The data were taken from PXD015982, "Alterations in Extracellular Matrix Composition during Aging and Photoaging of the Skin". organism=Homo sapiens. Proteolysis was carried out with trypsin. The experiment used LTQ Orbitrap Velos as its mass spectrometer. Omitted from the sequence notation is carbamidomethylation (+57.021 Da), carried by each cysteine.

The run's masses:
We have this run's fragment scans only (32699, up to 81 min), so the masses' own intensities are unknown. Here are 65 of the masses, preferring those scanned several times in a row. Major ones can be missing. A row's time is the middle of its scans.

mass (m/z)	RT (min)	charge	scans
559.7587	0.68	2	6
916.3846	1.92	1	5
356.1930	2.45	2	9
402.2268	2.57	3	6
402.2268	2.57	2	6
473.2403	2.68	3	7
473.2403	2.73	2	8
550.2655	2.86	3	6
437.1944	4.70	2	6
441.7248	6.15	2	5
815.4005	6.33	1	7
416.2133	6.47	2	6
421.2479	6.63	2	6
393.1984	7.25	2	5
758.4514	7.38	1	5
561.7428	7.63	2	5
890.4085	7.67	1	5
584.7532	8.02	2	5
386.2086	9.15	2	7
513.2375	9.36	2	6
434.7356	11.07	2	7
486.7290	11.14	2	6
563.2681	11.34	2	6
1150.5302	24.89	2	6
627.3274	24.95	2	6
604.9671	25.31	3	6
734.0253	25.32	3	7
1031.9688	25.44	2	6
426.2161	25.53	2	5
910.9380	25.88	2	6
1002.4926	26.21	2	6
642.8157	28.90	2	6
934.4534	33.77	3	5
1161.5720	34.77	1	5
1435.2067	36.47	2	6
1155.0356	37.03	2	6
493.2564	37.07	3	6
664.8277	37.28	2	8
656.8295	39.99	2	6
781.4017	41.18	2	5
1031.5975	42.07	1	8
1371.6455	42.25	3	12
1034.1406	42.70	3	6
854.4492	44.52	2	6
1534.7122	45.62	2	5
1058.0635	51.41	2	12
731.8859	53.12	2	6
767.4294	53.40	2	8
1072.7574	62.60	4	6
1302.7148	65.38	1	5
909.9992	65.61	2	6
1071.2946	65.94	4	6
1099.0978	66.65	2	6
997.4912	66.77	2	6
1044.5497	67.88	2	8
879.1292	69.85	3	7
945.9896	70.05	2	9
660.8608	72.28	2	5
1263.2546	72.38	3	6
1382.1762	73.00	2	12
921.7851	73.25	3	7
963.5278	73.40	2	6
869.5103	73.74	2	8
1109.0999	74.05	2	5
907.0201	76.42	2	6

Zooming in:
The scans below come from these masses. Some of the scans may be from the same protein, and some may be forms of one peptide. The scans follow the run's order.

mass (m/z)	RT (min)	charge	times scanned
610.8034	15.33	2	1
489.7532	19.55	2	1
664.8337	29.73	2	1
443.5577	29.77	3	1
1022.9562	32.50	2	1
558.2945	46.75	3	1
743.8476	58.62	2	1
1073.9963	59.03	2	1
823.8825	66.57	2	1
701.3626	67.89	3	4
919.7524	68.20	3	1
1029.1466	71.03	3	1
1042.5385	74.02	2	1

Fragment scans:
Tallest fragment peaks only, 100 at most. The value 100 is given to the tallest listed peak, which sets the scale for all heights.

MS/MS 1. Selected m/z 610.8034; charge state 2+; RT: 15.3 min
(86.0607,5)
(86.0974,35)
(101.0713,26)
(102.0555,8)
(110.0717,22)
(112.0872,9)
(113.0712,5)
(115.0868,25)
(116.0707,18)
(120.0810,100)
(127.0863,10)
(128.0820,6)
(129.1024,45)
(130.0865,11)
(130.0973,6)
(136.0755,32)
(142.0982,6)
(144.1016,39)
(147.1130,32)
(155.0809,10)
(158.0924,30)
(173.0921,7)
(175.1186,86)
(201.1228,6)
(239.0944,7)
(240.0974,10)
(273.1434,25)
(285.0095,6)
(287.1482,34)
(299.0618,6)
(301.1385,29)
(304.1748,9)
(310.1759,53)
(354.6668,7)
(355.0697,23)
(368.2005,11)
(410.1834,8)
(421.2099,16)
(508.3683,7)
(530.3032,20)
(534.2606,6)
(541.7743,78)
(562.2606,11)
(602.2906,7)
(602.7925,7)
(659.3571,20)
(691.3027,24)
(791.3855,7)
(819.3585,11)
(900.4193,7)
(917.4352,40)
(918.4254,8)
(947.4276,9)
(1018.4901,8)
Assigned peaks:
175.1186	y1
530.3032	y4
659.3571	y5
917.4352	y7
304.1748	b2
562.2606	b4
691.3027	b5
819.3585	b6
410.1834	b6(2+)
947.4276	b7
158.0924	y1-NH3
287.1482	b2-NH3
602.2906	p-NH3(2+)
101.0713	Imm-Q
102.0555	Imm-E
112.0872	Imm-R-NH3
120.0810	Imm-F
602.7925	p-NH3(2+) 13C
Sequences that fit:
* FREEEQQVR - 99%
Source protein: Trichohyalin (TCHH, Q07283)

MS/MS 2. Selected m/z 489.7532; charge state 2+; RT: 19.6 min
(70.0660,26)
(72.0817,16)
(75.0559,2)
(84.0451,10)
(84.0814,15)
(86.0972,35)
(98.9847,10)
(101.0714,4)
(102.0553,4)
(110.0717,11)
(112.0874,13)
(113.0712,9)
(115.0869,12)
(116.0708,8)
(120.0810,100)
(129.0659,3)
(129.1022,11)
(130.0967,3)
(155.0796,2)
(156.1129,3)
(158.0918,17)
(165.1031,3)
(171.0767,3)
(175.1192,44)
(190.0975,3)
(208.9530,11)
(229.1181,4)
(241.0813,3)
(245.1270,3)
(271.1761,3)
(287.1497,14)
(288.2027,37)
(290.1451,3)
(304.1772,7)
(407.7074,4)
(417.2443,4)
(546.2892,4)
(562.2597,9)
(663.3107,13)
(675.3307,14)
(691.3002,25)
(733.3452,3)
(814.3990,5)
Assigned peaks:
175.1192	y1
288.2027	y2
417.2443	y3
546.2892	y4
675.3307	y5
304.1772	b2
562.2597	b4
691.3002	b5
158.0918	y1-NH3
271.1761	y2-NH3
814.3990	y6-NH3
407.7074	y6-NH3(2+)
287.1497	b2-NH3
663.3107	a5
84.0451	Imm-E-H2O
86.0972	Imm-L/I
102.0553	Imm-E
112.0874	Imm-R-NH3
120.0810	Imm-F
Sequences that fit:
* FREEELR - 99%
Source protein: Trichohyalin (TCHH, Q07283)

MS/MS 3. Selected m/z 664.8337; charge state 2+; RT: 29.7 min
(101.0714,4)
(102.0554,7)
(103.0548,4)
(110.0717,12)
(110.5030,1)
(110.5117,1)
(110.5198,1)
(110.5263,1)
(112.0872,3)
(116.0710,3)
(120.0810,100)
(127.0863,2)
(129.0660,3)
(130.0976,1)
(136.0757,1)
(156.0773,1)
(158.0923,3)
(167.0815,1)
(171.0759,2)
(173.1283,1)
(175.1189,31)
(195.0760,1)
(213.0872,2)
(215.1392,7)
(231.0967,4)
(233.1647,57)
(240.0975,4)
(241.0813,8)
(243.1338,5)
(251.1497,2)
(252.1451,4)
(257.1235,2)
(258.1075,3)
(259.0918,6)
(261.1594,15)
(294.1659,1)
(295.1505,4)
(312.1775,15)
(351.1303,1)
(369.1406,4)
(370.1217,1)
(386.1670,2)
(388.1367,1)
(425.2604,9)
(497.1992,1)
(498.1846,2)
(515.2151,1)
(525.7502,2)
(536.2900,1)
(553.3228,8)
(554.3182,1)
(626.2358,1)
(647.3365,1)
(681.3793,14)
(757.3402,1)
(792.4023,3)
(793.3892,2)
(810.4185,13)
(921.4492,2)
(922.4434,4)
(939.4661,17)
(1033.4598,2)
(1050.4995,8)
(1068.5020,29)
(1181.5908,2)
Assigned peaks:
175.1189	y1
312.1775	y2
425.2604	y3
553.3228	y4
681.3793	y5
810.4185	y6
939.4661	y7
1068.5020	y8
1181.5908	y9
261.1594	b2
158.0923	y1-NH3
294.1659	y2-H2O
295.1505	y2-NH3
536.2900	y4-NH3
792.4023	y6-H2O
793.3892	y6-NH3
921.4492	y7-H2O
922.4434	y7-NH3
1050.4995	y8-H2O
525.7502	y8-H2O(2+)
233.1647	a2
215.1392	int. LE-CO
231.0967	int. EE-CO
240.0975	int. EQ-H2O
241.0813	int. EE-H2O
243.1338	int. LE
251.1497	int. LH
257.1235	int. QQ
258.1075	int. EQ
259.0918	int. EE
370.1217	int. EEE-H2O
386.1670	int. EQQ
388.1367	int. EEE
101.0714	Imm-Q
102.0554	Imm-E
110.0717	Imm-H
112.0872	Imm-R-NH3
120.0810	Imm-F
Sequences that fit:
* FLEEEQQLHR - 99%
Source protein: Trichohyalin (TCHH, Q07283)

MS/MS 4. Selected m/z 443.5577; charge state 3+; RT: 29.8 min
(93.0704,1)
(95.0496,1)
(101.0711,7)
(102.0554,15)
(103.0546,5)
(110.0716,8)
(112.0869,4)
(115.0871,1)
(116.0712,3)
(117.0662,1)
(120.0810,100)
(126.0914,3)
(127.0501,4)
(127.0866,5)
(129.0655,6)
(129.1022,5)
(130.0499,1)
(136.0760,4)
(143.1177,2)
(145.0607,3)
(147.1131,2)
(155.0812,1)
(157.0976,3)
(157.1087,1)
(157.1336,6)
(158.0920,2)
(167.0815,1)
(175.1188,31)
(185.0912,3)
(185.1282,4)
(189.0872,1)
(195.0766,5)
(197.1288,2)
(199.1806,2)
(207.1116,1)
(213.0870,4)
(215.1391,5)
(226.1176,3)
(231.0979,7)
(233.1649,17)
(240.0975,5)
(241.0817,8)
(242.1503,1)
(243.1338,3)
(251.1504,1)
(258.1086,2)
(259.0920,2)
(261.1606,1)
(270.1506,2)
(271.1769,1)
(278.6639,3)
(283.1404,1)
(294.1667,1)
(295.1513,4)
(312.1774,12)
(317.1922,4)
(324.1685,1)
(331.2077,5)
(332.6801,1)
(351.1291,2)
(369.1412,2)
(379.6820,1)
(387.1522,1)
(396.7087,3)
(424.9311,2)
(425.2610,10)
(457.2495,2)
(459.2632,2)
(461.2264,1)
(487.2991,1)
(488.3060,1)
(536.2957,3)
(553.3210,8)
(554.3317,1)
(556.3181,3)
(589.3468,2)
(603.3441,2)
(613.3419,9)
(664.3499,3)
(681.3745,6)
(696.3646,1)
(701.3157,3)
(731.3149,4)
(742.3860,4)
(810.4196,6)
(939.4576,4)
Same neutral mass as scan 3, in a different charge state and at about the same time. The peaks in common include that scan's b2, y1, y2, y3, y4, y5, y6 and y7.
Assigned peaks:
175.1188	y1
312.1774	y2
425.2610	y3
553.3210	y4
681.3745	y5
810.4196	y6
939.4576	y7
261.1606	b2
157.1087	y1-H2O
158.0920	y1-NH3
294.1667	y2-H2O
295.1513	y2-NH3
536.2957	y4-NH3
664.3499	y5-NH3
332.6801	y5-NH3(2+)
396.7087	y6-H2O(2+)
461.2264	y7-H2O(2+)
233.1649	a2
215.1391	int. LE-CO
231.0979	int. EE-CO
240.0975	int. EQ-H2O
241.0817	int. EE-H2O
242.1503	int. QL
243.1338	int. LE
251.1504	int. LH
258.1086	int. EQ
259.0920	int. EE
369.1412	int. EEQ-H2O
387.1522	int. EEQ
101.0711	Imm-Q
102.0554	Imm-E
110.0716	Imm-H
112.0869	Imm-R-NH3
120.0810	Imm-F
Sequences that fit:
* FLEEEQQLHR - 99%
Source protein: Trichohyalin (TCHH, Q07283)

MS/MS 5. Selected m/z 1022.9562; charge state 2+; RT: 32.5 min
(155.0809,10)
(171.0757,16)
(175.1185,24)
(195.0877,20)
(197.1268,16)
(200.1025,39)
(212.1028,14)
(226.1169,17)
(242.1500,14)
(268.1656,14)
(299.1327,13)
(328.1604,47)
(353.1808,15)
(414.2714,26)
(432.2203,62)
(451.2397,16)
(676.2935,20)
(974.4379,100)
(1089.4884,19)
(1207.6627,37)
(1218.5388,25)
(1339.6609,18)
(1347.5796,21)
Assigned peaks:
175.1185	y1
432.2203	y3
676.2935	y5
974.4379	y8
1089.4884	y9
1218.5388	y10
1347.5796	y11
200.1025	b2
328.1604	b3
242.1500	int. QL
Sequences that fit:
* AQQLQEEEDGLQEDQER - 99%
Source protein: Trichohyalin (TCHH, Q07283)

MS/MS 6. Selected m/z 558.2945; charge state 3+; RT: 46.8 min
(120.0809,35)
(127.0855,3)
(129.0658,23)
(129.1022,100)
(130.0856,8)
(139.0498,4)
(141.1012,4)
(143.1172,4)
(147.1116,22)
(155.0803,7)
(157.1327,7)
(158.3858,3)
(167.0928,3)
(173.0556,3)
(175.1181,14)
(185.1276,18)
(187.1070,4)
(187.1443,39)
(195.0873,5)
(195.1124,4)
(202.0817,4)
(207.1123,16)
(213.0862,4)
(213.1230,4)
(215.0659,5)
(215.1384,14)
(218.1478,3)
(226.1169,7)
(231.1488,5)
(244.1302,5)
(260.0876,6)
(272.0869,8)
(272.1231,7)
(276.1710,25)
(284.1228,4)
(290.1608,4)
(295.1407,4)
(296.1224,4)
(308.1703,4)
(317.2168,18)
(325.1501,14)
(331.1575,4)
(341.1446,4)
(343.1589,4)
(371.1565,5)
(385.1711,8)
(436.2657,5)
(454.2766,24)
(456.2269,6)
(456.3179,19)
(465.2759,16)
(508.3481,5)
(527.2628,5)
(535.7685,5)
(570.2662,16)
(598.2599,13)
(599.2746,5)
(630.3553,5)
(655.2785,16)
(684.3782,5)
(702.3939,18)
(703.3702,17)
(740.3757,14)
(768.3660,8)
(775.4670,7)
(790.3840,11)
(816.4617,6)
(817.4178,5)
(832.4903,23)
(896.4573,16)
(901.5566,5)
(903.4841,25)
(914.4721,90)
Assigned peaks: none made
Sequences that fit: no confident match

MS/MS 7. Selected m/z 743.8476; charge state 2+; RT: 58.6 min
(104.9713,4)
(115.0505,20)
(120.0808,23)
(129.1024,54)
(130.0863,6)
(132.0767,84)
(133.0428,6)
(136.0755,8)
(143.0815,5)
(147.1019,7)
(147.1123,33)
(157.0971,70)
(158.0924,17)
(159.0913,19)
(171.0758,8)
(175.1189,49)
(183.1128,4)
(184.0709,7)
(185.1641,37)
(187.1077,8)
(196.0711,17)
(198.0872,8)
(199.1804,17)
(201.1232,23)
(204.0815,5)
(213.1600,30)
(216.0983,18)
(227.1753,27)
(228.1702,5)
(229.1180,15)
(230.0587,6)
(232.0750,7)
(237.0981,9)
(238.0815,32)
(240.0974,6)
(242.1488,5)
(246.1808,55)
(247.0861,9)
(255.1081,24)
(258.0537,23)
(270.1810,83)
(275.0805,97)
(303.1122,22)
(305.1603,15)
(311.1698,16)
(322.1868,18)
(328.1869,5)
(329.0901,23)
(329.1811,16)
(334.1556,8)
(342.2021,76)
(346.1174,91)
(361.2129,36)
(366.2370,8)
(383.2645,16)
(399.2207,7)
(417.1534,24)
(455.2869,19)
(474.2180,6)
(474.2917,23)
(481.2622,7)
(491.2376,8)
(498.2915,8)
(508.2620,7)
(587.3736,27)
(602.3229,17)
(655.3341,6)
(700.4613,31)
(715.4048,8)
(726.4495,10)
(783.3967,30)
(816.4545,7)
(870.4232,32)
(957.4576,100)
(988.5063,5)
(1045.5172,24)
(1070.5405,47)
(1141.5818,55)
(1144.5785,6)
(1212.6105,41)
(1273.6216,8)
Assigned peaks:
175.1189	y1
322.1868	y2
508.2620	y3
655.3341	y4
783.3967	y6
870.4232	y7
957.4576	y8
1070.5405	y9
1141.5818	y10
1212.6105	y11
275.0805	b2
346.1174	b3
417.1534	b4
158.0924	y1-NH3
305.1603	y2-NH3
491.2376	y3-NH3
258.0537	b2-NH3
329.0901	b3-NH3
247.0861	a2
198.0872	int. SGA-H2O
216.0983	int. SGA
303.1122	int. CAA
120.0808	Imm-F
133.0428	Imm-C(cam)
159.0913	Imm-W
Sequences that fit:
* NCAALSSGAFWFR - 99%
Source protein: Microfibril-associated glycoprotein 4 (MFAP4, P55083)

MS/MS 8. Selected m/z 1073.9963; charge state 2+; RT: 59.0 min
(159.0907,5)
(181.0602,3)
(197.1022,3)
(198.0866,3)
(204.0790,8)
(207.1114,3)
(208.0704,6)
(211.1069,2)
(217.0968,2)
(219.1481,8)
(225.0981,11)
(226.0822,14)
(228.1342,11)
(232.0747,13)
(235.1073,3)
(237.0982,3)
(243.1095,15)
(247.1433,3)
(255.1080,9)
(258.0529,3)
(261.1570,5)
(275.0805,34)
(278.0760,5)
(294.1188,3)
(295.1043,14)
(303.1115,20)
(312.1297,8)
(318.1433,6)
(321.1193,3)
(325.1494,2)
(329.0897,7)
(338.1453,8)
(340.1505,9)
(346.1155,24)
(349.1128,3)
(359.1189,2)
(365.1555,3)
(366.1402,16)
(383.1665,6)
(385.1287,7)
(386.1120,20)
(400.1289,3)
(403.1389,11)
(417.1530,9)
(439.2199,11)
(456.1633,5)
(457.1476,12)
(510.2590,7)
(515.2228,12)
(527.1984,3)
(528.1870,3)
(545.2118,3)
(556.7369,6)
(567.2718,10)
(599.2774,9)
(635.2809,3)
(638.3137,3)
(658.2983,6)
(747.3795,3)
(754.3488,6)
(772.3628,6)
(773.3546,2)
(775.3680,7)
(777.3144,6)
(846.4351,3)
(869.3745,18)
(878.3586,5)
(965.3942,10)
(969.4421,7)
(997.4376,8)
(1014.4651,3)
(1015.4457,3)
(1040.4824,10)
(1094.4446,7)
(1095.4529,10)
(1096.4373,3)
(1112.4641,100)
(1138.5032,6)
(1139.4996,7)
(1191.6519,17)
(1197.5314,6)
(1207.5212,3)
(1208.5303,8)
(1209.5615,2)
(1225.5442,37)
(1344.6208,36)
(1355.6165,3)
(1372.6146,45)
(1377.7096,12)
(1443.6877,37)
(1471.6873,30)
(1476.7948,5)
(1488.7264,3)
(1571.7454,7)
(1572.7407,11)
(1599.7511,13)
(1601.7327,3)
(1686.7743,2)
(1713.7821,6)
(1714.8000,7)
Assigned peaks:
775.3680	y7
235.1073	b2
754.3488	b6
869.3745	b7
997.4376	b8
1112.4641	b9
556.7369	b9(2+)
1225.5442	b10
1372.6146	b11
1471.6873	b12
1599.7511	b13
1713.7821	b14
217.0968	b2-H2O
318.1433	b3-H2O
1094.4446	b9-H2O
1207.5212	b10-H2O
1208.5303	b10-NH3
207.1114	a2
969.4421	a8
1344.6208	a11
1443.6877	a12
1571.7454	a13
303.1115	int. CAA
346.1155	int. NCA
359.1189	int. DQD
403.1389	int. QNC
417.1530	int. NCAA
515.2228	int. DRDQ
1572.7407	a13 13C
1714.8000	b14 13C
Sequences that fit:
* FSTFDRDQDLFVQNCAAL - 99%
Source protein: Microfibril-associated glycoprotein 4 (MFAP4, P55083)

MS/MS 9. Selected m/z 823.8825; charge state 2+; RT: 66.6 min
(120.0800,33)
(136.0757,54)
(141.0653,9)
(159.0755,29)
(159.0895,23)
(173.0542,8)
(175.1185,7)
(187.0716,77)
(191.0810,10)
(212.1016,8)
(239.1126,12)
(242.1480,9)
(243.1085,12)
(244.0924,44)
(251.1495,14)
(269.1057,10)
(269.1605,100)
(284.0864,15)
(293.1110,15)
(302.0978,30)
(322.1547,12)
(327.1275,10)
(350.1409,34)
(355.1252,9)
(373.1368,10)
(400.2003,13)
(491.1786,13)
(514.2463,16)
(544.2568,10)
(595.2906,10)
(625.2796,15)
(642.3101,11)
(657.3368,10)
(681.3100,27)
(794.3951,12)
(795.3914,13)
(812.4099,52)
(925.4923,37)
Assigned peaks:
269.1605	y2
400.2003	y3
514.2463	y4
642.3101	y5
812.4099	y7
925.4923	y8
187.0716	b2
244.0924	b3
373.1368	b4
251.1495	y2-H2O
625.2796	y5-NH3
795.3914	y7-NH3
355.1252	b4-H2O
159.0755	a2
173.0542	int. DG
242.1480	int. LQ
243.1085	int. QN
269.1057	int. MH
284.0864	int. DGE-H2O
293.1110	int. EY
302.0978	int. DGE
136.0757	Imm-Y
159.0895	Imm-W
Sequences that fit:
* ADGEYWLGLQNMHL - 99%
Source protein: Microfibril-associated glycoprotein 4 (MFAP4, P55083)

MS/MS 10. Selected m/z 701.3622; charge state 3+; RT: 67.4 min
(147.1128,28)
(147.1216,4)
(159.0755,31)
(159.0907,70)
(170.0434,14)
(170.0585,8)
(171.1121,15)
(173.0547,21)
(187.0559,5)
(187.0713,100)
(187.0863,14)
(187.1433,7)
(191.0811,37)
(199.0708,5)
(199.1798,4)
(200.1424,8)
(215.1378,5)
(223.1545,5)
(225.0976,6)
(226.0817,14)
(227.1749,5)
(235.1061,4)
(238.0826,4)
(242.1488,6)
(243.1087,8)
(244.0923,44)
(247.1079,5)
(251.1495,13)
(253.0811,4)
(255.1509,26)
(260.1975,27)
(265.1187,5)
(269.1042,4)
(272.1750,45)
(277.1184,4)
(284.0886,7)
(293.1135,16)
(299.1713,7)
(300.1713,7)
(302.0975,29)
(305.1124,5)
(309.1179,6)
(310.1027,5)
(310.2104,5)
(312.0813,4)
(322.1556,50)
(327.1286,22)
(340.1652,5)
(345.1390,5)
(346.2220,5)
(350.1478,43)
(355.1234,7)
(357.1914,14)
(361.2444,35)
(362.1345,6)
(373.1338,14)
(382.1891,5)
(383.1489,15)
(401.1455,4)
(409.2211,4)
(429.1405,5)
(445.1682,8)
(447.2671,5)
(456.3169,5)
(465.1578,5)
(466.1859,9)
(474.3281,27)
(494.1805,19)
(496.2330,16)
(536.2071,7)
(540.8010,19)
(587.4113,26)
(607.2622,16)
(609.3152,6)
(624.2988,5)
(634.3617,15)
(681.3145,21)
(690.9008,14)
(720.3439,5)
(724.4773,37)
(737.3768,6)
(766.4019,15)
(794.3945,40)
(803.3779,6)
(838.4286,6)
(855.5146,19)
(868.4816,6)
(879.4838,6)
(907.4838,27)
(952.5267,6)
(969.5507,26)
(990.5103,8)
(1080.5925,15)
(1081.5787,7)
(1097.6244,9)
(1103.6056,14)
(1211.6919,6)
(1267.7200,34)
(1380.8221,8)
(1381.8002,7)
Against scan 9, this peptide measures about 455.31 Da heavier. Shared peaks include that scan's b2, b3 and b4. Shifted by that mass: scan 9's y2 to 724.4773 (y6 here), y3 to 855.5146 (y7 here), y4 to 969.5507 (y8 here), y5 to 1097.6244 (y9 here), y7 to 1267.7200 (y11 here).
Assigned peaks:
147.1128	y1
260.1975	y2
361.2444	y3
474.3281	y4
587.4113	y5
724.4773	y6
855.5146	y7
969.5507	y8
1097.6244	y9
1267.7200	y11
634.3617	y11(2+)
1380.8221	y12
690.9008	y12(2+)
187.0713	b2
244.0923	b3
373.1338	b4
536.2071	b5
456.3169	y4-H2O
952.5267	y8-NH3
1080.5925	y9-NH3
540.8010	y9-NH3(2+)
226.0817	b3-H2O
355.1234	b4-H2O
159.0755	a2
345.1390	a4
171.1121	int. LG
173.0547	int. DG
187.1433	int. LT-CO
199.1798	int. LL-CO
215.1378	int. LT
223.1545	int. HL-CO
227.1749	int. LL
242.1488	int. LQ
243.1087	int. QN
251.1495	int. HL
265.1187	int. EY-CO
269.1042	int. MH
272.1750	int. WL-CO
284.0886	int. DGE-H2O
293.1135	int. EY
299.1713	int. GLQ
300.1713	int. WL
302.0975	int. DGE
322.1556	int. YW-CO
350.1478	int. YW
357.1914	int. WLG
382.1891	int. MHL
383.1489	int. NMH
465.1578	int. DGEY
496.2330	int. NMHL
159.0907	Imm-W
Sequences that fit:
* ADGEYWLGLQNMHLLTLK - 99%
Source protein: Microfibril-associated glycoprotein 4 (MFAP4, P55083)

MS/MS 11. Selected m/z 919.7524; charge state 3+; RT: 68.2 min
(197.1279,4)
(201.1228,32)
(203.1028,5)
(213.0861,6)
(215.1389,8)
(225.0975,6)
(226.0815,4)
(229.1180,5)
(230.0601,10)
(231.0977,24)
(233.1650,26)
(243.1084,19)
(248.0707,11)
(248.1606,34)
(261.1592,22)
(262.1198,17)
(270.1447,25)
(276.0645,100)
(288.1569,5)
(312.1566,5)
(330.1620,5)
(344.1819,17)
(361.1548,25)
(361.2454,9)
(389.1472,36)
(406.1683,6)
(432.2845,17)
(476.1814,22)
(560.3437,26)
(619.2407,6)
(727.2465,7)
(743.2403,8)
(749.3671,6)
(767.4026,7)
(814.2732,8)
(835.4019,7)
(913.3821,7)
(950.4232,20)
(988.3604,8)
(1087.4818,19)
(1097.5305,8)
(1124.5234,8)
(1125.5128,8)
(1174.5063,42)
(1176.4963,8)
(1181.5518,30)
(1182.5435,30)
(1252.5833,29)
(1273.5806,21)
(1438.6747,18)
Assigned peaks:
248.1606	y2
361.2454	y3
432.2845	y4
560.3437	y6
835.4019	y8
950.4232	y9
1087.4818	y10
1174.5063	y11
1273.5806	y12
201.1228	b2
361.1548	b3
476.1814	b4
344.1819	int. ITE
389.1472	int. ICD
Sequences that fit:
* SICDITEIFNQYVSHDCDGAALTK - 99%
Source protein: Trichohyalin (TCHH, Q07283)

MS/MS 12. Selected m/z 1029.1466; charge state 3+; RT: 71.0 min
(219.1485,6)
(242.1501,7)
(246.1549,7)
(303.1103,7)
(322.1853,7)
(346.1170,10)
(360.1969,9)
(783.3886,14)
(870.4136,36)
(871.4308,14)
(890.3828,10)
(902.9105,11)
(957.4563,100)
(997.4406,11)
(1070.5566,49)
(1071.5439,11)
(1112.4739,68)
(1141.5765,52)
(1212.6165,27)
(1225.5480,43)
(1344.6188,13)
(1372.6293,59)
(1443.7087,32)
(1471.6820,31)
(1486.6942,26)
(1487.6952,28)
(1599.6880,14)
Relative to scan 8, the neutral mass is about 938.44 Da heavier. The peaks in common include that scan's b8, b9, b10, b11 and b12.
Assigned peaks:
322.1853	y2
783.3886	y6
870.4136	y7
957.4563	y8
1070.5566	y9
1141.5765	y10
1212.6165	y11
1486.6942	y13
997.4406	b8
1112.4739	b9
1225.5480	b10
1372.6293	b11
1471.6820	b12
1344.6188	a11
303.1103	int. CAA
346.1170	int. NCA
1487.6952	y13 13C
Sequences that fit:
* FSTFDRDQDLFVQNCAALSSGAFWFR - 99%
Source protein: Microfibril-associated glycoprotein 4 (MFAP4, P55083)

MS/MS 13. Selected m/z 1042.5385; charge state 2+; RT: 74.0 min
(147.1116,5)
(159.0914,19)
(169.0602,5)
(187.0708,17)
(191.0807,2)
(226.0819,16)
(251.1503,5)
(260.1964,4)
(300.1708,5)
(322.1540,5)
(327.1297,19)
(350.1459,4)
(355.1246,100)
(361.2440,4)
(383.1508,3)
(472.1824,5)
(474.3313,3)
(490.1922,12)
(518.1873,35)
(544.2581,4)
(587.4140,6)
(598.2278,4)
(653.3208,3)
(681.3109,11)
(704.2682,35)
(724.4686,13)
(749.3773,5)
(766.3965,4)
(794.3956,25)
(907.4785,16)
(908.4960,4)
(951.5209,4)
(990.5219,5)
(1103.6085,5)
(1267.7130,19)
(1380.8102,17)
Relative to scan 10, the neutral mass is about 18.00 Da lighter. Shared peaks include scan 10's y1, y2, y3, y4, y5, y6, y11 and y12. Shifted by that mass: scan 10's b4 to 355.1246.
Assigned peaks:
147.1116	y1
260.1964	y2
361.2440	y3
474.3313	y4
587.4140	y5
724.4686	y6
1267.7130	y11
1380.8102	y12
169.0602	b2
226.0819	b3
355.1246	b4
518.1873	b5
704.2682	b6
327.1297	a4
490.1922	a5
187.0708	int. GE
251.1503	int. HL
300.1708	int. WL
383.1508	int. NMH
159.0914	Imm-W
Sequences that fit:
* AD(-h2o)GEYWLGLQNMHLLTLK - 80%
* something unlisted - 20%
Source protein: Microfibril-associated glycoprotein 4 (MFAP4, P55083), if the peptide is right

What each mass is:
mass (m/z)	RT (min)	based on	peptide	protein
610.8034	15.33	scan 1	FREEEQQVR	TCHH
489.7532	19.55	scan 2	FREEELR	TCHH
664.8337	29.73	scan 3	FLEEEQQLHR	TCHH
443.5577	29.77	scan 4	FLEEEQQLHR	TCHH
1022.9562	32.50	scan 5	AQQLQEEEDGLQEDQER	TCHH
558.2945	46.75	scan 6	not assigned	-
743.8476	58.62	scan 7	NCAALSSGAFWFR	MFAP4
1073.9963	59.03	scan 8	FSTFDRDQDLFVQNCAAL	MFAP4
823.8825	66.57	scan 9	ADGEYWLGLQNMHL	MFAP4
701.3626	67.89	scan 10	ADGEYWLGLQNMHLLTLK	MFAP4
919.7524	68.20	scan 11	SICDITEIFNQYVSHDCDGAALTK	TCHH
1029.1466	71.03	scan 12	FSTFDRDQDLFVQNCAALSSGAFWFR	MFAP4
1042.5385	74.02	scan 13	AD(-h2o)GEYWLGLQNMHLLTLK (uncertain)	MFAP4, if the peptide is right

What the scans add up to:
- Scans 1, 2, 3, 4, 5 and 11: 5 peptides of Trichohyalin (TCHH, Q07283). These scans cover residues 7-30, 846-862, 1362-1368, 1432-1440 and 1517-1526 of its 1943 residues.
- Scans 7, 8, 9, 10 and 12: 5 peptides of Microfibril-associated glycoprotein 4 (MFAP4, P55083). These scans cover residues 106-123 and 185-210 of its 255 residues. Scan 13 may belong here too.